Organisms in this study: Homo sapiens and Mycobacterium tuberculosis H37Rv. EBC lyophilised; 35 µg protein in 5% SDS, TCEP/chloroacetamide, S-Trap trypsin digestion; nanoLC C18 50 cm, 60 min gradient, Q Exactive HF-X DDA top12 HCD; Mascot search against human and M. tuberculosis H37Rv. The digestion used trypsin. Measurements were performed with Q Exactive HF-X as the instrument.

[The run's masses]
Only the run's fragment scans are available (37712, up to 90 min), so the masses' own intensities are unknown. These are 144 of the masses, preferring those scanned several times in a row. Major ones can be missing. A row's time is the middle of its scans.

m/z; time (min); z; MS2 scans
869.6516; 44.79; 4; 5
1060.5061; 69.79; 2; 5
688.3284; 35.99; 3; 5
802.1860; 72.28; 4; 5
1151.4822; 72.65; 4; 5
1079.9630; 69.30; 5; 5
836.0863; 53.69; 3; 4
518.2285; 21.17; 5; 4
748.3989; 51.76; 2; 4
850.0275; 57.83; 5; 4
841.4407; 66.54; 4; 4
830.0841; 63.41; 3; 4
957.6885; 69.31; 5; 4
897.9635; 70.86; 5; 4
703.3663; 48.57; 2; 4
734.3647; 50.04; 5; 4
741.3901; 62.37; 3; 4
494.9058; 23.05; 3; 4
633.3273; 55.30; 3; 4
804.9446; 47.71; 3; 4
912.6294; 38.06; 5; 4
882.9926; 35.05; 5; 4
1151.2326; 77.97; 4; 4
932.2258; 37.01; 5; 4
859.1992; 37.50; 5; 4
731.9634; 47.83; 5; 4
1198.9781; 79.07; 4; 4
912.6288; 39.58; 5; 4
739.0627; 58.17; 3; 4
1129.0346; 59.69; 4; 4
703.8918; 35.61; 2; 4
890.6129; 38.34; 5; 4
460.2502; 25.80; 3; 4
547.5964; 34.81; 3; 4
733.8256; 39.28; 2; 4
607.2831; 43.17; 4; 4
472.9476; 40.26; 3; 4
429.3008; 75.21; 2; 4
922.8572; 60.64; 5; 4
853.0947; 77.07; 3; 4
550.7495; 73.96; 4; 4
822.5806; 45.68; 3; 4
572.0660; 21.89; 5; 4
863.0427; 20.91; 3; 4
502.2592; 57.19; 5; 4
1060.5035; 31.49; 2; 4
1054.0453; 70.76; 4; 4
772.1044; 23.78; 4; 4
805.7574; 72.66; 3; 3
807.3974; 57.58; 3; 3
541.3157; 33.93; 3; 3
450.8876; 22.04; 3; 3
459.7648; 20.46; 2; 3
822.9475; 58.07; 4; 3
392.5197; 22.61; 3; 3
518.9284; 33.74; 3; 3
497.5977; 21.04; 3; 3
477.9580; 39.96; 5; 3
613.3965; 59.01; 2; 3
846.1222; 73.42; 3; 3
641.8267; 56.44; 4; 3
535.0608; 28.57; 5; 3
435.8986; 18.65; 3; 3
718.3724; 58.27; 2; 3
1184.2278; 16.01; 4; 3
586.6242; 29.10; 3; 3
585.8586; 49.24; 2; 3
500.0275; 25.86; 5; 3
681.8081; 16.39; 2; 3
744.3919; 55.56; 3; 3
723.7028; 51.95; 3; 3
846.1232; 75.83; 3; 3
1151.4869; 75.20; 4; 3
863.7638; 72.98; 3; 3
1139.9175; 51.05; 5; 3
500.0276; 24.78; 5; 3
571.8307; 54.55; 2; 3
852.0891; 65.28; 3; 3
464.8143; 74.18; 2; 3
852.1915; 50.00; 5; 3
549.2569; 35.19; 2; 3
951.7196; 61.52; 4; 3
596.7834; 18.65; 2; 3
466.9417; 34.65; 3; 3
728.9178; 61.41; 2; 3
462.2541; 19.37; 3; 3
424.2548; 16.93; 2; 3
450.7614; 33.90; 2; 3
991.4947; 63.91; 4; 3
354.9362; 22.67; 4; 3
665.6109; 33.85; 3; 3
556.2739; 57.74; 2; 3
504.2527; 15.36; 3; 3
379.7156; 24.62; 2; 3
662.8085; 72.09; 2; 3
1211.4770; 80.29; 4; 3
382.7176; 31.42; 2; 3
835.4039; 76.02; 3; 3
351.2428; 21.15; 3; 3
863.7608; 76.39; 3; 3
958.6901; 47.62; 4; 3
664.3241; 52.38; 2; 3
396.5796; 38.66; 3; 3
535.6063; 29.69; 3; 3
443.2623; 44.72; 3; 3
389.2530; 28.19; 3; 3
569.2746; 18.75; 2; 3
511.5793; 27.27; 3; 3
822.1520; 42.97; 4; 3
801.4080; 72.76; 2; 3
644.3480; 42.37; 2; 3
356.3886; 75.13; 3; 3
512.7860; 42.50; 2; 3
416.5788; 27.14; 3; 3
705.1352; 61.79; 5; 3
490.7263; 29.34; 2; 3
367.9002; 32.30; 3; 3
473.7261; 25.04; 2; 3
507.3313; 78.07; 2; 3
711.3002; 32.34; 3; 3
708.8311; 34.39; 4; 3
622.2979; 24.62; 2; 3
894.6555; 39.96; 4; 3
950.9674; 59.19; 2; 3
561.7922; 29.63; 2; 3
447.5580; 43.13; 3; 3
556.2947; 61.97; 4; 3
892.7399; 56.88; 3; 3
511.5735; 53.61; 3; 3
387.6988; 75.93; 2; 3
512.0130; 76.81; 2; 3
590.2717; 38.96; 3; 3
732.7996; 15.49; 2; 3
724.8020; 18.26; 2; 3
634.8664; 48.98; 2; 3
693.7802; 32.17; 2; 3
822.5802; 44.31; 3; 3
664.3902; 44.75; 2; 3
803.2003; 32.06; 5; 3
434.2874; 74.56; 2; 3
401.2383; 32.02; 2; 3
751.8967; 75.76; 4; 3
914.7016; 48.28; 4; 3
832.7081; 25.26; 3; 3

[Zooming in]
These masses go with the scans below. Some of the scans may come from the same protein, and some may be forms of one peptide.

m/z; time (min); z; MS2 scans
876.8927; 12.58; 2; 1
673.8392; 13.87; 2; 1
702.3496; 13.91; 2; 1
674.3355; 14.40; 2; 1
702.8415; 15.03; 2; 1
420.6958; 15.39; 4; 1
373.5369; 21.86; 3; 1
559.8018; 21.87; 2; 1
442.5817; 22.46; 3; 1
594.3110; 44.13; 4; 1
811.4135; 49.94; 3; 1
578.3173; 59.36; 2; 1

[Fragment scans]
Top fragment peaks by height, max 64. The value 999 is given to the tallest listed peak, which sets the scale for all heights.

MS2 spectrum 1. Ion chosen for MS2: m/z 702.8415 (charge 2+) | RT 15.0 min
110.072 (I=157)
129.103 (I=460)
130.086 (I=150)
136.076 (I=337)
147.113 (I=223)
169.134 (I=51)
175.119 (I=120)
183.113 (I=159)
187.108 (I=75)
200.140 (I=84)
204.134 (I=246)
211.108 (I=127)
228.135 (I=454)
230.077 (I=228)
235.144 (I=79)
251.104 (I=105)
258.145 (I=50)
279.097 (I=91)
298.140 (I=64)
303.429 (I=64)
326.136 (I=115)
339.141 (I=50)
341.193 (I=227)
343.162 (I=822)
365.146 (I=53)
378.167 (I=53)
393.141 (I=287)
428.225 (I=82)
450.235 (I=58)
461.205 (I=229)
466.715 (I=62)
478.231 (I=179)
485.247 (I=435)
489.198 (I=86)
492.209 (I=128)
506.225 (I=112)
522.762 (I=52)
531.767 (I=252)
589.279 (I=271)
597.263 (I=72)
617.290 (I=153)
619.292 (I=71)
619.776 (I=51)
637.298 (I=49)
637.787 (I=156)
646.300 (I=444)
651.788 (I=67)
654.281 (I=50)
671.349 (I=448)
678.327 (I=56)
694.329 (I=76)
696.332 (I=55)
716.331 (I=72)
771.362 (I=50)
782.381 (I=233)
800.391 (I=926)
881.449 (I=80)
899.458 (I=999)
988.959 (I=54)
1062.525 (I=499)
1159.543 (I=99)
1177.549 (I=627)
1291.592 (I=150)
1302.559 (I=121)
First choice: INDYVEK(cm)GSHGK
ID confidence: leaning, 75%
Lower-ranked matches: none of these - doubtful, 25%
Annotation:
110.072 (I=157) (H immonium)
129.103 (I=460) (y1-H2O)
130.086 (I=150) (y1-NH3)
136.076 (I=337) (Y immonium)
147.113 (I=223) (y1)
169.134 (I=51) (?)
175.119 (I=120) (?)
183.113 (I=159) (?)
187.108 (I=75) (y2-NH3)
200.140 (I=84) (a2)
204.134 (I=246) (y2)
211.108 (I=127) (b2-NH3)
228.135 (I=454) (b2)
230.077 (I=228) (int ND)
235.144 (I=79) (?)
251.104 (I=105) (int DY-CO)
258.145 (I=50) (?)
279.097 (I=91) (int DY)
298.140 (I=64) (?)
303.429 (I=64) (?)
326.136 (I=115) (b3-NH3)
339.141 (I=50) (int GSHG)
341.193 (I=227) (y3)
343.162 (I=822) (b3)
365.146 (I=53) (?)
378.167 (I=53) (int DYV)
393.141 (I=287) (int NDY)
428.225 (I=82) (y4)
450.235 (I=58) (y8 2+)
461.205 (I=229) (?)
466.715 (I=62) (?)
478.231 (I=179) (a4)
485.247 (I=435) (y5)
489.198 (I=86) (b4-NH3)
492.209 (I=128) (int NDYV)
506.225 (I=112) (b4)
522.762 (I=52) (y9-H2O 2+)
531.767 (I=252) (y9 2+)
589.279 (I=271) (y10 2+)
597.263 (I=72) (?)
617.290 (I=153) (?)
619.292 (I=71) (?)
619.776 (I=51) (?)
637.298 (I=49) (y11-H2O 2+)
637.787 (I=156) (y11-NH3 2+)
646.300 (I=444) (y11 2+)
651.788 (I=67) (?)
654.281 (I=50) (?)
671.349 (I=448) (y6)
678.327 (I=56) (?)
694.329 (I=76) (parent-NH3 2+)
696.332 (I=55) (?)
716.331 (I=72) (b6-H2O)
771.362 (I=50) (?)
782.381 (I=233) (y7-H2O)
800.391 (I=926) (y7)
881.449 (I=80) (y8-H2O)
899.458 (I=999) (y8)
988.959 (I=54) (?)
1062.525 (I=499) (y9)
1159.543 (I=99) (y10-H2O)
1177.549 (I=627) (y10)
1291.592 (I=150) (y11)
1302.559 (I=121) (?)

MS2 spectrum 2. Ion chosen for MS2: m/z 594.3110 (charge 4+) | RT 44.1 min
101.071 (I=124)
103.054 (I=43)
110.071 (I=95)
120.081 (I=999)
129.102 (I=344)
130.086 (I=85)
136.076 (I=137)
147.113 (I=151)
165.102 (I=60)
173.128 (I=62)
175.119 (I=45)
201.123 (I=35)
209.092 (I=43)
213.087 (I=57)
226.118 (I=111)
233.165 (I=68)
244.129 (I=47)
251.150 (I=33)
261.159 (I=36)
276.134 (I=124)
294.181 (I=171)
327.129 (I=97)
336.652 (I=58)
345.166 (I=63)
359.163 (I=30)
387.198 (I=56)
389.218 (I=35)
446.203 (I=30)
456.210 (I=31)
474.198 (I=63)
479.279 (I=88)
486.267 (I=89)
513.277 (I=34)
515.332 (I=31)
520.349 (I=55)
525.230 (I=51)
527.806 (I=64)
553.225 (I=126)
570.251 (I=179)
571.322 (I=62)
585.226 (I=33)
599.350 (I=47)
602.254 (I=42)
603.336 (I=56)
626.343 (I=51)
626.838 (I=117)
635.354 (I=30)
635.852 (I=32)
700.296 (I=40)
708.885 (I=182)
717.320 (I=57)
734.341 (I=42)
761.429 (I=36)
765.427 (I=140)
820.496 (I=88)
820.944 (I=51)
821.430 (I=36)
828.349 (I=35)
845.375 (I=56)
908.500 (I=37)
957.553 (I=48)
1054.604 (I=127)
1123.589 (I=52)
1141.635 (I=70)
First choice: DKPDNFQLFQSPHGKDLLFK
ID confidence: confident, 99%
Annotation:
101.071 (I=124) (Q immonium)
103.054 (I=43) (?)
110.071 (I=95) (H immonium)
120.081 (I=999) (F immonium)
129.102 (I=344) (y1-H2O)
130.086 (I=85) (y1-NH3)
136.076 (I=137) (?)
147.113 (I=151) (y1)
165.102 (I=60) (?)
173.128 (I=62) (?)
175.119 (I=45) (?)
201.123 (I=35) (?)
209.092 (I=43) (?)
213.087 (I=57) (int PD)
226.118 (I=111) (b2-H2O)
233.165 (I=68) (int LF-CO)
244.129 (I=47) (b2)
251.150 (I=33) (?)
261.159 (I=36) (int LF)
276.134 (I=124) (int FQ)
294.181 (I=171) (y2)
327.129 (I=97) (int PDN)
336.652 (I=58) (?)
345.166 (I=63) (?)
359.163 (I=30) (b6 2+)
387.198 (I=56) (?)
389.218 (I=35) (int FQL)
446.203 (I=30) (?)
456.210 (I=31) (b4)
474.198 (I=63) (int PDNF)
479.279 (I=88) (y8 2+)
486.267 (I=89) (?)
513.277 (I=34) (?)
515.332 (I=31) (?)
520.349 (I=55) (y4)
525.230 (I=51) (?)
527.806 (I=64) (y9 2+)
553.225 (I=126) (b5-NH3)
570.251 (I=179) (b5)
571.322 (I=62) (y10 2+)
585.226 (I=33) (?)
599.350 (I=47) (?)
602.254 (I=42) (int PDNFQ)
603.336 (I=56) (?)
626.343 (I=51) (y11-H2O 2+)
626.838 (I=117) (y11-NH3 2+)
635.354 (I=30) (y11 2+)
635.852 (I=32) (y11 2+ 13C)
700.296 (I=40) (b6-NH3)
708.885 (I=182) (y12 2+)
717.320 (I=57) (b6)
734.341 (I=42) (?)
761.429 (I=36) (?)
765.427 (I=140) (y13 2+)
820.496 (I=88) (y7)
820.944 (I=51) (y14-NH3 2+)
821.430 (I=36) (?)
828.349 (I=35) (b7-NH3)
845.375 (I=56) (b7)
908.500 (I=37) (?)
957.553 (I=48) (y8)
1054.604 (I=127) (y9)
1123.589 (I=52) (?)
1141.635 (I=70) (y10)

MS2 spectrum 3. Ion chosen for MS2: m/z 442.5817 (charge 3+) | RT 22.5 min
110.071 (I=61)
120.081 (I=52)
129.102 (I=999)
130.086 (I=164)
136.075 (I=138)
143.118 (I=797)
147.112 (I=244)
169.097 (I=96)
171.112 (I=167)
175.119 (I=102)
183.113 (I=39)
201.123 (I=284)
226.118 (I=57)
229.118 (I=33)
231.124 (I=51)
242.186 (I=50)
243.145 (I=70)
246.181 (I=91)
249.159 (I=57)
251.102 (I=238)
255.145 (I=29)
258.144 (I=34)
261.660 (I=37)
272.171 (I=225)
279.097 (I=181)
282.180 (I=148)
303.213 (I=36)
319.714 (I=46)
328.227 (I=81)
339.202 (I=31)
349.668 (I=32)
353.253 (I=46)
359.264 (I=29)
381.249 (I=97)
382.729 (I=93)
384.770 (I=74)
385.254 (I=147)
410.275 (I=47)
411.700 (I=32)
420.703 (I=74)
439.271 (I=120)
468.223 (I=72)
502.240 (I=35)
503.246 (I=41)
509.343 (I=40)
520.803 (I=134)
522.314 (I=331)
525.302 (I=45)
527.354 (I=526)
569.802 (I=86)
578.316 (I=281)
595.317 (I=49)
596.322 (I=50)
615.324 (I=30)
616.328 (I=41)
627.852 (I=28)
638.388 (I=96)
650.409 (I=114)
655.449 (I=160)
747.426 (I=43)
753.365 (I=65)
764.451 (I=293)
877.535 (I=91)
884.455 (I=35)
First choice: AVDYINKHLPR
ID confidence: confident, 99%
Annotation:
110.071 (I=61) (H immonium)
120.081 (I=52) (?)
129.102 (I=999) (?)
130.086 (I=164) (?)
136.075 (I=138) (Y immonium)
143.118 (I=797) (a2)
147.112 (I=244) (?)
169.097 (I=96) (?)
171.112 (I=167) (b2)
175.119 (I=102) (y1)
183.113 (I=39) (?)
201.123 (I=284) (?)
226.118 (I=57) (?)
229.118 (I=33) (?)
231.124 (I=51) (?)
242.186 (I=50) (?)
243.145 (I=70) (int NK)
246.181 (I=91) (?)
249.159 (I=57) (?)
251.102 (I=238) (int DY-CO)
255.145 (I=29) (y2-NH3)
258.144 (I=34) (a3)
261.660 (I=37) (y4 2+)
272.171 (I=225) (y2)
279.097 (I=181) (int DY)
282.180 (I=148) (?)
303.213 (I=36) (?)
319.714 (I=46) (?)
328.227 (I=81) (?)
339.202 (I=31) (?)
349.668 (I=32) (?)
353.253 (I=46) (?)
359.264 (I=29) (?)
381.249 (I=97) (?)
382.729 (I=93) (y6 2+)
384.770 (I=74) (?)
385.254 (I=147) (y3)
410.275 (I=47) (?)
411.700 (I=32) (?)
420.703 (I=74) (?)
439.271 (I=120) (y7 2+)
468.223 (I=72) (?)
502.240 (I=35) (?)
503.246 (I=41) (?)
509.343 (I=40) (?)
520.803 (I=134) (y8 2+)
522.314 (I=331) (y4)
525.302 (I=45) (?)
527.354 (I=526) (?)
569.802 (I=86) (y9-NH3 2+)
578.316 (I=281) (y9 2+)
595.317 (I=49) (?)
596.322 (I=50) (?)
615.324 (I=30) (?)
616.328 (I=41) (?)
627.852 (I=28) (y10 2+)
638.388 (I=96) (?)
650.409 (I=114) (y5)
655.449 (I=160) (?)
747.426 (I=43) (y6-NH3)
753.365 (I=65) (?)
764.451 (I=293) (y6)
877.535 (I=91) (y7)
884.455 (I=35) (?)

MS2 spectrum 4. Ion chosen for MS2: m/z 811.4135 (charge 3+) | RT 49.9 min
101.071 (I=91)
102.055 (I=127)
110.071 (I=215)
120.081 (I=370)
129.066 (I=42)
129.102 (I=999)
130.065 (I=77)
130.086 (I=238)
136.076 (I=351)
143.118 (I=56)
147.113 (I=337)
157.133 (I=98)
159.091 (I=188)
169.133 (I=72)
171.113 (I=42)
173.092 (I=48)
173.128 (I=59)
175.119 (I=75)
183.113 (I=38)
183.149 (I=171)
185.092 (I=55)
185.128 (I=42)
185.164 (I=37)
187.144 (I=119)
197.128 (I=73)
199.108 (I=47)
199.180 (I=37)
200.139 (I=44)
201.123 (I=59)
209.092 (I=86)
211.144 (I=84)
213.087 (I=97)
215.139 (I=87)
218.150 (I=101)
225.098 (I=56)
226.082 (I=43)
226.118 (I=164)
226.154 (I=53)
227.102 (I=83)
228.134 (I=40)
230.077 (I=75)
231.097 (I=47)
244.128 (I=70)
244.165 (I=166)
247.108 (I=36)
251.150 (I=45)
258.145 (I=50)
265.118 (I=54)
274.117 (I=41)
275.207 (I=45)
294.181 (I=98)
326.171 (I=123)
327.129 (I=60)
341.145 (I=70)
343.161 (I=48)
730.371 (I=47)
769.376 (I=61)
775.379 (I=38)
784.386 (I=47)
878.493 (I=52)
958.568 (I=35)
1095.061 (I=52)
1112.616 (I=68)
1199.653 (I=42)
First choice: DKPDNFQLFQSPHGK(cm)DLLFK
ID confidence: doubtful, 35%
Lower-ranked matches: none of these - leaning, 65%
Annotation:
101.071 (I=91) (Q immonium)
102.055 (I=127) (?)
110.071 (I=215) (H immonium)
120.081 (I=370) (F immonium)
129.066 (I=42) (?)
129.102 (I=999) (y1-H2O)
130.065 (I=77) (?)
130.086 (I=238) (y1-NH3)
136.076 (I=351) (?)
143.118 (I=56) (?)
147.113 (I=337) (y1)
157.133 (I=98) (?)
159.091 (I=188) (?)
169.133 (I=72) (?)
171.113 (I=42) (?)
173.092 (I=48) (?)
173.128 (I=59) (?)
175.119 (I=75) (?)
183.113 (I=38) (?)
183.149 (I=171) (?)
185.092 (I=55) (?)
185.128 (I=42) (?)
185.164 (I=37) (?)
187.144 (I=119) (?)
197.128 (I=73) (?)
199.108 (I=47) (?)
199.180 (I=37) (?)
200.139 (I=44) (?)
201.123 (I=59) (?)
209.092 (I=86) (?)
211.144 (I=84) (?)
213.087 (I=97) (?)
215.139 (I=87) (?)
218.150 (I=101) (?)
225.098 (I=56) (?)
226.082 (I=43) (?)
226.118 (I=164) (b2-H2O)
226.154 (I=53) (?)
227.102 (I=83) (b2-NH3)
228.134 (I=40) (?)
230.077 (I=75) (?)
231.097 (I=47) (?)
244.128 (I=70) (b2)
244.165 (I=166) (?)
247.108 (I=36) (?)
251.150 (I=45) (?)
258.145 (I=50) (?)
265.118 (I=54) (?)
274.117 (I=41) (?)
275.207 (I=45) (?)
294.181 (I=98) (y2)
326.171 (I=123) (?)
327.129 (I=60) (int PDN)
341.145 (I=70) (?)
343.161 (I=48) (?)
730.371 (I=47) (y18 3+)
769.376 (I=61) (?)
775.379 (I=38) (?)
784.386 (I=47) (?)
878.493 (I=52) (y7)
958.568 (I=35) (?)
1095.061 (I=52) (y18 2+)
1112.616 (I=68) (y9)
1199.653 (I=42) (y10)

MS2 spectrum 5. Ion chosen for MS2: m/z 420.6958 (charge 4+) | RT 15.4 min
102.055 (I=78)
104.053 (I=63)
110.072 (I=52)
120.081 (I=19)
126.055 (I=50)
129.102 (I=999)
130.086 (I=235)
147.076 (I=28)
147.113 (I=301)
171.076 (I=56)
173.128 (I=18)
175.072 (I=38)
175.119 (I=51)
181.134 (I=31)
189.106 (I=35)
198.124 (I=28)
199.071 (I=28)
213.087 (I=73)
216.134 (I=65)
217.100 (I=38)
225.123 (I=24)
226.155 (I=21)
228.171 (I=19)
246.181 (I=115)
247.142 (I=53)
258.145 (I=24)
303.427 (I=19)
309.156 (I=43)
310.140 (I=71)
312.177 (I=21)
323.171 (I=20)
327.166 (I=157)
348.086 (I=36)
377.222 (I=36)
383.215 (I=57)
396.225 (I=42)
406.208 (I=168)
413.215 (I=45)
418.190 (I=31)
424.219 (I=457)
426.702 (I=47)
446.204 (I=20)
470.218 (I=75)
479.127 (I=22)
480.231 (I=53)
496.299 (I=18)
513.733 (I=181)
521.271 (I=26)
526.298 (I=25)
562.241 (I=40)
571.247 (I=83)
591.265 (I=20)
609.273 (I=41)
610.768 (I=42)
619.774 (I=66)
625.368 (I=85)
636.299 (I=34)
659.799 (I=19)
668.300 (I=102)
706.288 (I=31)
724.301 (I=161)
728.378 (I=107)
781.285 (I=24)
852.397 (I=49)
First choice: ESKPPDSSKDECMVK
ID confidence: confident, 99%
Annotation:
102.055 (I=78) (a1)
104.053 (I=63) (M immonium)
110.072 (I=52) (?)
120.081 (I=19) (?)
126.055 (I=50) (?)
129.102 (I=999) (y1-H2O)
130.086 (I=235) (y1-NH3)
147.076 (I=28) (int SS-CO)
147.113 (I=301) (y1)
171.076 (I=56) (?)
173.128 (I=18) (?)
175.072 (I=38) (int SS)
175.119 (I=51) (?)
181.134 (I=31) (?)
189.106 (I=35) (?)
198.124 (I=28) (int SK-H2O)
199.071 (I=28) (b2-H2O)
213.087 (I=73) (int PD)
216.134 (I=65) (int SK)
217.100 (I=38) (?)
225.123 (I=24) (?)
226.155 (I=21) (int KP)
228.171 (I=19) (y2-H2O)
246.181 (I=115) (y2)
247.142 (I=53) (?)
258.145 (I=24) (?)
303.427 (I=19) (?)
309.156 (I=43) (?)
310.140 (I=71) (int PPD)
312.177 (I=21) (?)
323.171 (I=20) (?)
327.166 (I=157) (b3-H2O)
348.086 (I=36) (int DEC)
377.222 (I=36) (y3)
383.215 (I=57) (?)
396.225 (I=42) (?)
406.208 (I=168) (?)
413.215 (I=45) (?)
418.190 (I=31) (y7-NH3 2+)
424.219 (I=457) (b4-H2O)
426.702 (I=47) (y7 2+)
446.204 (I=20) (?)
470.218 (I=75) (y8 2+)
479.127 (I=22) (int DECM)
480.231 (I=53) (y4)
496.299 (I=18) (?)
513.733 (I=181) (y9 2+)
521.271 (I=26) (b5-H2O)
526.298 (I=25) (?)
562.241 (I=40) (y10-H2O 2+)
571.247 (I=83) (y10 2+)
591.265 (I=20) (y5-H2O)
609.273 (I=41) (y5)
610.768 (I=42) (y11-H2O 2+)
619.774 (I=66) (y11 2+)
625.368 (I=85) (?)
636.299 (I=34) (b6-H2O)
659.799 (I=19) (?)
668.300 (I=102) (y12 2+)
706.288 (I=31) (y6-H2O)
724.301 (I=161) (y6)
728.378 (I=107) (?)
781.285 (I=24) (?)
852.397 (I=49) (y7)

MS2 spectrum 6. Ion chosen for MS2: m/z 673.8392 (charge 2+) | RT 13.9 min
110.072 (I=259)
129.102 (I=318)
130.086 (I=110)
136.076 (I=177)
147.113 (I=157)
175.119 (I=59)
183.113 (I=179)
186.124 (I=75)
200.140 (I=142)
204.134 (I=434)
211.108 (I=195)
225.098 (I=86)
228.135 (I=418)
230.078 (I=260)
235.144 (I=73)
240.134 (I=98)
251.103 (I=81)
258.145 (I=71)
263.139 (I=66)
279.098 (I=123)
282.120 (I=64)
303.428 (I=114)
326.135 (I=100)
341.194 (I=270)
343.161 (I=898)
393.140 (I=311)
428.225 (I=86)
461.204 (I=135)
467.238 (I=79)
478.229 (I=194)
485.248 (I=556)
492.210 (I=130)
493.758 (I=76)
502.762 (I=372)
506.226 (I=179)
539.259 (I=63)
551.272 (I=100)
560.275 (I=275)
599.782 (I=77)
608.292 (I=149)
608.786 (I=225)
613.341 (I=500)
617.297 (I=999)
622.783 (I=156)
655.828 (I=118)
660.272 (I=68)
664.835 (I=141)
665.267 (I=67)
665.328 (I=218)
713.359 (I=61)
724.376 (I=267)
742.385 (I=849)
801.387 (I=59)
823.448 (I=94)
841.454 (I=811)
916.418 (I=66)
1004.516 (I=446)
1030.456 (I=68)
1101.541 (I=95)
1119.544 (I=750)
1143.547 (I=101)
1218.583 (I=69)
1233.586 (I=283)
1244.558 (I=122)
First choice: INDYVEKGSHGK
ID confidence: confident, 99%
Annotation:
110.072 (I=259) (H immonium)
129.102 (I=318) (y1-H2O)
130.086 (I=110) (y1-NH3)
136.076 (I=177) (Y immonium)
147.113 (I=157) (y1)
175.119 (I=59) (?)
183.113 (I=179) (?)
186.124 (I=75) (y2-H2O)
200.140 (I=142) (a2)
204.134 (I=434) (y2)
211.108 (I=195) (b2-NH3)
225.098 (I=86) (int SH)
228.135 (I=418) (b2)
230.078 (I=260) (int ND)
235.144 (I=73) (int YV-CO)
240.134 (I=98) (int EK-H2O)
251.103 (I=81) (int DY-CO)
258.145 (I=71) (int EK)
263.139 (I=66) (int YV)
279.098 (I=123) (int DY)
282.120 (I=64) (int GSH)
303.428 (I=114) (?)
326.135 (I=100) (b3-NH3)
341.194 (I=270) (y3)
343.161 (I=898) (b3)
393.140 (I=311) (int NDY)
428.225 (I=86) (y4)
461.204 (I=135) (?)
467.238 (I=79) (y5-H2O)
478.229 (I=194) (a4)
485.248 (I=556) (y5)
492.210 (I=130) (int NDYV)
493.758 (I=76) (y9-H2O 2+)
502.762 (I=372) (y9 2+)
506.226 (I=179) (b4)
539.259 (I=63) (?)
551.272 (I=100) (y10-H2O 2+)
560.275 (I=275) (y10 2+)
599.782 (I=77) (?)
608.292 (I=149) (y11-H2O 2+)
608.786 (I=225) (y11-NH3 2+)
613.341 (I=500) (y6)
617.297 (I=999) (y11 2+)
622.783 (I=156) (?)
655.828 (I=118) (?)
660.272 (I=68) (?)
664.835 (I=141) (parent-H2O 2+)
665.267 (I=67) (?)
665.328 (I=218) (parent-NH3 2+)
713.359 (I=61) (?)
724.376 (I=267) (y7-H2O)
742.385 (I=849) (y7)
801.387 (I=59) (?)
823.448 (I=94) (y8-H2O)
841.454 (I=811) (y8)
916.418 (I=66) (?)
1004.516 (I=446) (y9)
1030.456 (I=68) (?)
1101.541 (I=95) (y10-H2O)
1119.544 (I=750) (y10)
1143.547 (I=101) (b10)
1218.583 (I=69) (?)
1233.586 (I=283) (y11)
1244.558 (I=122) (?)

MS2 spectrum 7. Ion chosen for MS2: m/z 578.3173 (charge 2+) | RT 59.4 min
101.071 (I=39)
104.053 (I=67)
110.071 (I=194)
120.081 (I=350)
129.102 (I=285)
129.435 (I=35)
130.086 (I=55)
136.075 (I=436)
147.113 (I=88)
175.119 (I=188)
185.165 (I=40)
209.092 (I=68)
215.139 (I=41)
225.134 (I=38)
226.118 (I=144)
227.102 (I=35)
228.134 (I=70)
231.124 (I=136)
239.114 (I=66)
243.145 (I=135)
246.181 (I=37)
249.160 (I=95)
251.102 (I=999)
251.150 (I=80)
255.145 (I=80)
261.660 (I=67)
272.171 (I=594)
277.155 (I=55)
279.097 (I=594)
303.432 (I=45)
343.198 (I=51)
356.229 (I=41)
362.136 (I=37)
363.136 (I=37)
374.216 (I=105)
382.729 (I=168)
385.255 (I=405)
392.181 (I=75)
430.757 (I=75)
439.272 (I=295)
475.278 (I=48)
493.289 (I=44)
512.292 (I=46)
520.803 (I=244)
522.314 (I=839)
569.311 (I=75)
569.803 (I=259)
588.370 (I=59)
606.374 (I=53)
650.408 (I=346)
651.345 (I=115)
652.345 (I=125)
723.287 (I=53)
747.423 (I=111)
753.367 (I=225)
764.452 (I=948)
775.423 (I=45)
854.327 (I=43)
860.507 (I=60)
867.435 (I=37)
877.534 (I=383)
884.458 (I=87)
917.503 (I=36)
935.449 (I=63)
Relative to scan 3, the neutral mass is about 170.10 Da lighter. Recurring here: that scan's y4, y4 2+, y5, y6, y6 2+, y7, y7 2+ and y8 2+.
First choice: DYINKHLPR
ID confidence: confident, 99%
Annotation:
101.071 (I=39) (?)
104.053 (I=67) (?)
110.071 (I=194) (H immonium)
120.081 (I=350) (?)
129.102 (I=285) (?)
129.435 (I=35) (?)
130.086 (I=55) (?)
136.075 (I=436) (Y immonium)
147.113 (I=88) (?)
175.119 (I=188) (y1)
185.165 (I=40) (?)
209.092 (I=68) (?)
215.139 (I=41) (?)
225.134 (I=38) (?)
226.118 (I=144) (?)
227.102 (I=35) (?)
228.134 (I=70) (int IN)
231.124 (I=136) (?)
239.114 (I=66) (?)
243.145 (I=135) (int NK)
246.181 (I=37) (?)
249.160 (I=95) (int YI-CO)
251.102 (I=999) (a2)
251.150 (I=80) (int HL)
255.145 (I=80) (y2-NH3)
261.660 (I=67) (y4 2+)
272.171 (I=594) (y2)
277.155 (I=55) (int YI)
279.097 (I=594) (b2)
303.432 (I=45) (?)
343.198 (I=51) (?)
356.229 (I=41) (int INK)
362.136 (I=37) (?)
363.136 (I=37) (?)
374.216 (I=105) (y6-NH3 2+)
382.729 (I=168) (y6 2+)
385.255 (I=405) (y3)
392.181 (I=75) (b3)
430.757 (I=75) (y7-NH3 2+)
439.272 (I=295) (y7 2+)
475.278 (I=48) (?)
493.289 (I=44) (int INKH)
512.292 (I=46) (y8-NH3 2+)
520.803 (I=244) (y8 2+)
522.314 (I=839) (y4)
569.311 (I=75) (parent-H2O 2+)
569.803 (I=259) (parent-NH3 2+)
588.370 (I=59) (?)
606.374 (I=53) (?)
650.408 (I=346) (y5)
651.345 (I=115) (?)
652.345 (I=125) (?)
723.287 (I=53) (?)
747.423 (I=111) (y6-NH3)
753.367 (I=225) (b6-H2O)
764.452 (I=948) (y6)
775.423 (I=45) (?)
854.327 (I=43) (?)
860.507 (I=60) (y7-NH3)
867.435 (I=37) (b7-NH3)
877.534 (I=383) (y7)
884.458 (I=87) (b7)
917.503 (I=36) (?)
935.449 (I=63) (?)

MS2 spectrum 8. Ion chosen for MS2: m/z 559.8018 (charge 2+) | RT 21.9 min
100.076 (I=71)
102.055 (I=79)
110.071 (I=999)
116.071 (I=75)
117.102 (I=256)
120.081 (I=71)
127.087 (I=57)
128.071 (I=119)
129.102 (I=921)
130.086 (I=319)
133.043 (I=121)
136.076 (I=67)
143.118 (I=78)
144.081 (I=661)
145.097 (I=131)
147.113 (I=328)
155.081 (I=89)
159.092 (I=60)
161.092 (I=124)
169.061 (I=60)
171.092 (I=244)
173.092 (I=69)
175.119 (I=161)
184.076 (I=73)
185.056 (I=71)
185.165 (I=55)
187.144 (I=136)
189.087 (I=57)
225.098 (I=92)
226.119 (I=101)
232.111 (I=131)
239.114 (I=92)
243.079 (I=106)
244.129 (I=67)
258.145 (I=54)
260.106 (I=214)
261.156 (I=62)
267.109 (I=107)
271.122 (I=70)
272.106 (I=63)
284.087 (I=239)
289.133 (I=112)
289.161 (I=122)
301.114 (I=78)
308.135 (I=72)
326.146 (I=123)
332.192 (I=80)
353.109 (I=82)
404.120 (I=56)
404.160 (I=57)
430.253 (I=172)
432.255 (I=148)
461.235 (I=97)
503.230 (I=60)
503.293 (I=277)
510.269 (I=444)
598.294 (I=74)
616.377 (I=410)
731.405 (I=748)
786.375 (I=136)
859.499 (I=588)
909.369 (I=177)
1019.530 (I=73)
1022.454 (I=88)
First choice: VC(cam)KDLASLGR
ID confidence: confident, 99%
Annotation:
100.076 (I=71) (?)
102.055 (I=79) (?)
110.071 (I=999) (?)
116.071 (I=75) (?)
117.102 (I=256) (?)
120.081 (I=71) (?)
127.087 (I=57) (?)
128.071 (I=119) (?)
129.102 (I=921) (?)
130.086 (I=319) (?)
133.043 (I=121) (C(cam) immonium)
136.076 (I=67) (?)
143.118 (I=78) (?)
144.081 (I=661) (?)
145.097 (I=131) (?)
147.113 (I=328) (?)
155.081 (I=89) (?)
159.092 (I=60) (?)
161.092 (I=124) (?)
169.061 (I=60) (?)
171.092 (I=244) (?)
173.092 (I=69) (?)
175.119 (I=161) (y1)
184.076 (I=73) (?)
185.056 (I=71) (?)
185.165 (I=55) (?)
187.144 (I=136) (?)
189.087 (I=57) (?)
225.098 (I=92) (?)
226.119 (I=101) (?)
232.111 (I=131) (a2)
239.114 (I=92) (?)
243.079 (I=106) (?)
244.129 (I=67) (?)
258.145 (I=54) (int SLG)
260.106 (I=214) (b2)
261.156 (I=62) (?)
267.109 (I=107) (?)
271.122 (I=70) (?)
272.106 (I=63) (?)
284.087 (I=239) (?)
289.133 (I=112) (?)
289.161 (I=122) (?)
301.114 (I=78) (?)
308.135 (I=72) (?)
326.146 (I=123) (?)
332.192 (I=80) (?)
353.109 (I=82) (?)
404.120 (I=56) (?)
404.160 (I=57) (int C(cam)KD)
430.253 (I=172) (y8 2+)
432.255 (I=148) (y4)
461.235 (I=97) (?)
503.230 (I=60) (b4)
503.293 (I=277) (y5)
510.269 (I=444) (y9 2+)
598.294 (I=74) (?)
616.377 (I=410) (y6)
731.405 (I=748) (y7)
786.375 (I=136) (?)
859.499 (I=588) (y8)
909.369 (I=177) (?)
1019.530 (I=73) (y9)
1022.454 (I=88) (?)

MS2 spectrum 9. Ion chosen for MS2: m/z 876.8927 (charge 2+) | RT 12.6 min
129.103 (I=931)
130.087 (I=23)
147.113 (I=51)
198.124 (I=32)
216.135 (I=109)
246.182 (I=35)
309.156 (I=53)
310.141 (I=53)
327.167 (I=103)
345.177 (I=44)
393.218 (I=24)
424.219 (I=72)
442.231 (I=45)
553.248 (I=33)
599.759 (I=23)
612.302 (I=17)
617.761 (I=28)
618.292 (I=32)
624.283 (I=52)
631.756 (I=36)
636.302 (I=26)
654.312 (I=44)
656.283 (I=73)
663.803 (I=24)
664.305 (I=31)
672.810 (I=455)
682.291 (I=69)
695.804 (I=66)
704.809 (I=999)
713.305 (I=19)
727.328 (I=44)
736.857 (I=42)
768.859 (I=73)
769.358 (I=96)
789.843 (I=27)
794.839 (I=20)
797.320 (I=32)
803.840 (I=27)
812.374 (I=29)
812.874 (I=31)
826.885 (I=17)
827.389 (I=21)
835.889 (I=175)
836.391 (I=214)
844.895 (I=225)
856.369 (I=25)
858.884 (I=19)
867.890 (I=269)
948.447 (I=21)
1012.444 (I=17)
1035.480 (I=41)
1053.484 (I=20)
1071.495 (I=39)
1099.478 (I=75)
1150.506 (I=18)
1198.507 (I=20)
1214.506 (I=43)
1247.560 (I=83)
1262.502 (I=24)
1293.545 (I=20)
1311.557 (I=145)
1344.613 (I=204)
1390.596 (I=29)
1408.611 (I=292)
Compared with scan 5, this peptide measures about 73.02 Da heavier. Recurring here: that scan's y1 and y2. Moved by the same mass, divided by the ion's charge: that scan's y4 to 553.248, y5 to 682.291, y6 to 797.320, y11 2+ to 656.283, y12 2+ to 704.809.
First choice: ESKPPDSSKDEC(cam)M(ox)VK
ID confidence: confident, 99%
Annotation:
129.103 (I=931) (y1-H2O)
130.087 (I=23) (y1-NH3)
147.113 (I=51) (y1)
198.124 (I=32) (int SK-H2O)
216.135 (I=109) (int SK)
246.182 (I=35) (y2)
309.156 (I=53) (?)
310.141 (I=53) (int PPD)
327.167 (I=103) (b3-H2O)
345.177 (I=44) (b3)
393.218 (I=24) (y3)
424.219 (I=72) (b4-H2O)
442.231 (I=45) (b4)
553.248 (I=33) (y4)
599.759 (I=23) (?)
612.302 (I=17) (int PPDSSK)
617.761 (I=28) (?)
618.292 (I=32) (y5-CH4SO)
624.283 (I=52) (y11-CH4SO 2+)
631.756 (I=36) (?)
636.302 (I=26) (b6-H2O)
654.312 (I=44) (b6)
656.283 (I=73) (y11 2+)
663.803 (I=24) (?)
664.305 (I=31) (?)
672.810 (I=455) (y12-CH4SO 2+)
682.291 (I=69) (y5)
695.804 (I=66) (y12-H2O 2+)
704.809 (I=999) (y12 2+)
713.305 (I=19) (?)
727.328 (I=44) (?)
736.857 (I=42) (y13-CH4SO 2+)
768.859 (I=73) (y13 2+)
769.358 (I=96) (y13 2+ 13C)
789.843 (I=27) (?)
794.839 (I=20) (b14-H2O 2+)
797.320 (I=32) (y6)
803.840 (I=27) (b14 2+)
812.374 (I=29) (y14 2+)
812.874 (I=31) (y14 2+ 13C)
826.885 (I=17) (?)
827.389 (I=21) (?)
835.889 (I=175) (?)
836.391 (I=214) (?)
844.895 (I=225) (parent-CH4SO 2+)
856.369 (I=25) (?)
858.884 (I=19) (?)
867.890 (I=269) (parent-H2O 2+)
948.447 (I=21) (y8-CH4SO)
1012.444 (I=17) (y8)
1035.480 (I=41) (y9-CH4SO)
1053.484 (I=20) (b10-H2O)
1071.495 (I=39) (b10)
1099.478 (I=75) (y9)
1150.506 (I=18) (y10-CH4SO)
1198.507 (I=20) (?)
1214.506 (I=43) (y10)
1247.560 (I=83) (y11-CH4SO)
1262.502 (I=24) (?)
1293.545 (I=20) (y11-H2O)
1311.557 (I=145) (y11)
1344.613 (I=204) (y12-CH4SO)
1390.596 (I=29) (y12-H2O)
1408.611 (I=292) (y12)

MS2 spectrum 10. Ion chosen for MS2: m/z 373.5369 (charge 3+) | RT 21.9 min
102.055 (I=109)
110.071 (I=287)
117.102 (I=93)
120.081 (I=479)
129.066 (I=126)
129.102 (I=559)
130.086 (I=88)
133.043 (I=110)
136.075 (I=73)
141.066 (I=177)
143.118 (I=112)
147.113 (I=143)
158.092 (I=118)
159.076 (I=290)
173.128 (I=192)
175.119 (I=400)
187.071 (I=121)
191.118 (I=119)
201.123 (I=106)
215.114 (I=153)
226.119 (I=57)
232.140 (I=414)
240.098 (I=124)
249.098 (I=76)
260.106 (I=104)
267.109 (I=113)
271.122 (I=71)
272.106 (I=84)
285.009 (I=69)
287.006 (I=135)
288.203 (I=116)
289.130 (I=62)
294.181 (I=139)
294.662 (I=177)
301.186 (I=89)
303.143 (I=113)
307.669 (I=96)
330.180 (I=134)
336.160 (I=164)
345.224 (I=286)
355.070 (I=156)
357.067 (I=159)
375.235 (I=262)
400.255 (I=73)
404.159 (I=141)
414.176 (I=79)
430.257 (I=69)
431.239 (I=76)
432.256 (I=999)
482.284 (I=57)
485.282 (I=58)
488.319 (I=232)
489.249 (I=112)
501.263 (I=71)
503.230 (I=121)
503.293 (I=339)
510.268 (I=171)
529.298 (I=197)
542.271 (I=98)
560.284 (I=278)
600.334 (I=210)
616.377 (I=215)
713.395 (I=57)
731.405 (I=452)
Same neutral mass as scan 8, at another charge and at about the same time. Shared peaks include scan 8's b4, y1, y4, y5, y6, y7, y8 2+ and y9 2+.
First choice: VC(cam)KDLASLGR
ID confidence: confident, 99%
Annotation:
102.055 (I=109) (?)
110.071 (I=287) (?)
117.102 (I=93) (?)
120.081 (I=479) (?)
129.066 (I=126) (?)
129.102 (I=559) (?)
130.086 (I=88) (?)
133.043 (I=110) (C(cam) immonium)
136.075 (I=73) (?)
141.066 (I=177) (?)
143.118 (I=112) (?)
147.113 (I=143) (?)
158.092 (I=118) (y1-NH3)
159.076 (I=290) (?)
173.128 (I=192) (?)
175.119 (I=400) (y1)
187.071 (I=121) (?)
191.118 (I=119) (?)
201.123 (I=106) (?)
215.114 (I=153) (y2-NH3)
226.119 (I=57) (?)
232.140 (I=414) (y2)
240.098 (I=124) (?)
249.098 (I=76) (?)
260.106 (I=104) (b2)
267.109 (I=113) (?)
271.122 (I=71) (?)
272.106 (I=84) (?)
285.009 (I=69) (?)
287.006 (I=135) (?)
288.203 (I=116) (?)
289.130 (I=62) (?)
294.181 (I=139) (?)
294.662 (I=177) (?)
301.186 (I=89) (?)
303.143 (I=113) (?)
307.669 (I=96) (?)
330.180 (I=134) (?)
336.160 (I=164) (?)
345.224 (I=286) (y3)
355.070 (I=156) (?)
357.067 (I=159) (?)
375.235 (I=262) (?)
400.255 (I=73) (?)
404.159 (I=141) (int C(cam)KD)
414.176 (I=79) (?)
430.257 (I=69) (y8 2+)
431.239 (I=76) (?)
432.256 (I=999) (y4)
482.284 (I=57) (?)
485.282 (I=58) (y5-H2O)
488.319 (I=232) (?)
489.249 (I=112) (?)
501.263 (I=71) (y9-H2O 2+)
503.230 (I=121) (b4)
503.293 (I=339) (y5)
510.268 (I=171) (y9 2+)
529.298 (I=197) (?)
542.271 (I=98) (?)
560.284 (I=278) (?)
600.334 (I=210) (?)
616.377 (I=215) (y6)
713.395 (I=57) (y7-H2O)
731.405 (I=452) (y7)

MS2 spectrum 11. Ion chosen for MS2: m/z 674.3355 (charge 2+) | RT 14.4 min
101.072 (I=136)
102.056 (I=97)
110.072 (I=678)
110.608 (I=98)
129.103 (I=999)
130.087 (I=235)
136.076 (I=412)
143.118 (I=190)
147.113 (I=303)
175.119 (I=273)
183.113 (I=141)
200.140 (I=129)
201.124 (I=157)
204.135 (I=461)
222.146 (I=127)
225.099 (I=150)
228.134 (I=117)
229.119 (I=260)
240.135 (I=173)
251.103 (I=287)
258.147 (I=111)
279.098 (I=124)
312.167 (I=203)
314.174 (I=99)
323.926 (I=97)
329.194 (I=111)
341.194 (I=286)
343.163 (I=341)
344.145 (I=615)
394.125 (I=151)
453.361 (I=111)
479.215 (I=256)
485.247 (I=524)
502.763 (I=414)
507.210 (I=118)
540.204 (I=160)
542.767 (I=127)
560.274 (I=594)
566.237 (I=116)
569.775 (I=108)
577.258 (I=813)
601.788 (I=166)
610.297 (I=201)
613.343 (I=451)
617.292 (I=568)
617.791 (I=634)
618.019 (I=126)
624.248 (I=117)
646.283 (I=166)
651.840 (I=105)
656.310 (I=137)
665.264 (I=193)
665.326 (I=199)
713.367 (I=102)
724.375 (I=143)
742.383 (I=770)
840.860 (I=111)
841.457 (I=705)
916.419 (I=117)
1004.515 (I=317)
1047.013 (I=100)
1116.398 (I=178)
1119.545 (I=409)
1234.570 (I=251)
Compared with scan 6, the neutral mass is about 0.99 Da heavier. Recurring here: that scan's y5, y6, y7, y8, y9, y9 2+, y10 and y10 2+. Shifted by that mass, divided by the ion's charge: scan 6's b3 to 344.145, b4 to 507.210, y11 to 1234.570, y11 2+ to 617.791.
First choice: IN(deam)DYVEKGSHGK
ID confidence: fairly confident, 90%
Annotation:
101.072 (I=136) (?)
102.056 (I=97) (E immonium)
110.072 (I=678) (H immonium)
110.608 (I=98) (?)
129.103 (I=999) (y1-H2O)
130.087 (I=235) (y1-NH3)
136.076 (I=412) (Y immonium)
143.118 (I=190) (?)
147.113 (I=303) (y1)
175.119 (I=273) (?)
183.113 (I=141) (?)
200.140 (I=129) (?)
201.124 (I=157) (a2)
204.135 (I=461) (y2)
222.146 (I=127) (?)
225.099 (I=150) (int SH)
228.134 (I=117) (?)
229.119 (I=260) (b2)
240.135 (I=173) (int EK-H2O)
251.103 (I=287) (int DY-CO)
258.147 (I=111) (int EK)
279.098 (I=124) (int DY)
312.167 (I=203) (?)
314.174 (I=99) (?)
323.926 (I=97) (?)
329.194 (I=111) (?)
341.194 (I=286) (y3)
343.163 (I=341) (?)
344.145 (I=615) (b3)
394.125 (I=151) (int N(deam)DY)
453.361 (I=111) (?)
479.215 (I=256) (a4)
485.247 (I=524) (y5)
502.763 (I=414) (y9 2+)
507.210 (I=118) (b4)
540.204 (I=160) (?)
542.767 (I=127) (?)
560.274 (I=594) (y10 2+)
566.237 (I=116) (?)
569.775 (I=108) (?)
577.258 (I=813) (?)
601.788 (I=166) (?)
610.297 (I=201) (?)
613.343 (I=451) (y6)
617.292 (I=568) (?)
617.791 (I=634) (y11 2+)
618.019 (I=126) (?)
624.248 (I=117) (?)
646.283 (I=166) (?)
651.840 (I=105) (?)
656.310 (I=137) (?)
665.264 (I=193) (?)
665.326 (I=199) (parent-H2O 2+)
713.367 (I=102) (?)
724.375 (I=143) (y7-H2O)
742.383 (I=770) (y7)
840.860 (I=111) (?)
841.457 (I=705) (y8)
916.419 (I=117) (?)
1004.515 (I=317) (y9)
1047.013 (I=100) (?)
1116.398 (I=178) (?)
1119.545 (I=409) (y10)
1234.570 (I=251) (y11)

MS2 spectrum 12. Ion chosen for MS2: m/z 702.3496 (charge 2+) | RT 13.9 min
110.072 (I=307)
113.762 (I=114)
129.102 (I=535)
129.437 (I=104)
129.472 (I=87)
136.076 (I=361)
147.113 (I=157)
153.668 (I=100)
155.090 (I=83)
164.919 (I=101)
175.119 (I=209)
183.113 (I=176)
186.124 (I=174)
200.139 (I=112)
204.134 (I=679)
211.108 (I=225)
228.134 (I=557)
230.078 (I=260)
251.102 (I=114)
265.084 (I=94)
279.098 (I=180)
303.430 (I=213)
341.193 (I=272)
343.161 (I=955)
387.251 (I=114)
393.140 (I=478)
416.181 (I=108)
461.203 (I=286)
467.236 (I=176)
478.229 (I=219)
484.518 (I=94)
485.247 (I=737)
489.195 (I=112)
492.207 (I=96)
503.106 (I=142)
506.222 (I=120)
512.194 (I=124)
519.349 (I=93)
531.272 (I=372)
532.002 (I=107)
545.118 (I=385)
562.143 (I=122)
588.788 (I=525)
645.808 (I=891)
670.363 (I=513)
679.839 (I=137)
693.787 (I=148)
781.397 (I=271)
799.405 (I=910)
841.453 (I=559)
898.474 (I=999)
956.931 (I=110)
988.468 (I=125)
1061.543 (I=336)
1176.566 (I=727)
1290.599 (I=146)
Relative to scan 6, this peptide measures about 57.02 Da heavier. The peaks in common include scan 6's b2, b3, b4, y1, y2, y3 and y5. Moved by the same mass, divided by the ion's charge: scan 6's y6 to 670.363, y7 to 799.405, y8 to 898.474, y9 to 1061.543, y9 2+ to 531.272.
First choice: INDYVEK(cam)GSHGK
ID confidence: leaning, 75%
Lower-ranked matches: none of these - doubtful, 25%
Annotation:
110.072 (I=307) (H immonium)
113.762 (I=114) (?)
129.102 (I=535) (y1-H2O)
129.437 (I=104) (?)
129.472 (I=87) (?)
136.076 (I=361) (Y immonium)
147.113 (I=157) (y1)
153.668 (I=100) (?)
155.090 (I=83) (?)
164.919 (I=101) (?)
175.119 (I=209) (?)
183.113 (I=176) (?)
186.124 (I=174) (y2-H2O)
200.139 (I=112) (a2)
204.134 (I=679) (y2)
211.108 (I=225) (b2-NH3)
228.134 (I=557) (b2)
230.078 (I=260) (int ND)
251.102 (I=114) (int DY-CO)
265.084 (I=94) (?)
279.098 (I=180) (int DY)
303.430 (I=213) (?)
341.193 (I=272) (y3)
343.161 (I=955) (b3)
387.251 (I=114) (?)
393.140 (I=478) (int NDY)
416.181 (I=108) (?)
461.203 (I=286) (?)
467.236 (I=176) (y5-H2O)
478.229 (I=219) (a4)
484.518 (I=94) (?)
485.247 (I=737) (y5)
489.195 (I=112) (b4-NH3)
492.207 (I=96) (int NDYV)
503.106 (I=142) (?)
506.222 (I=120) (b4)
512.194 (I=124) (?)
519.349 (I=93) (?)
531.272 (I=372) (y9 2+)
532.002 (I=107) (?)
545.118 (I=385) (?)
562.143 (I=122) (?)
588.788 (I=525) (y10 2+)
645.808 (I=891) (y11 2+)
670.363 (I=513) (y6)
679.839 (I=137) (?)
693.787 (I=148) (?)
781.397 (I=271) (y7-H2O)
799.405 (I=910) (y7)
841.453 (I=559) (?)
898.474 (I=999) (y8)
956.931 (I=110) (?)
988.468 (I=125) (?)
1061.543 (I=336) (y9)
1176.566 (I=727) (y10)
1290.599 (I=146) (y11)

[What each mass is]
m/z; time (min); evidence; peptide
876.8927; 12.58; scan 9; ESKPPDSSKDEC(cam)M(ox)VK
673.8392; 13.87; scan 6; INDYVEKGSHGK
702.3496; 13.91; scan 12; INDYVEK(cam)GSHGK (uncertain)
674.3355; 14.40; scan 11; IN(deam)DYVEKGSHGK
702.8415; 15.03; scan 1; INDYVEK(cm)GSHGK (uncertain)
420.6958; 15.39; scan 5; ESKPPDSSKDECMVK
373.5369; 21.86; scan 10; VC(cam)KDLASLGR
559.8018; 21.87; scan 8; VC(cam)KDLASLGR
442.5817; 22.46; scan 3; AVDYINKHLPR
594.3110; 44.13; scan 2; DKPDNFQLFQSPHGKDLLFK
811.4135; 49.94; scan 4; DKPDNFQLFQSPHGK(cm)DLLFK (only a guess)
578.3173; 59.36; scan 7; DYINKHLPR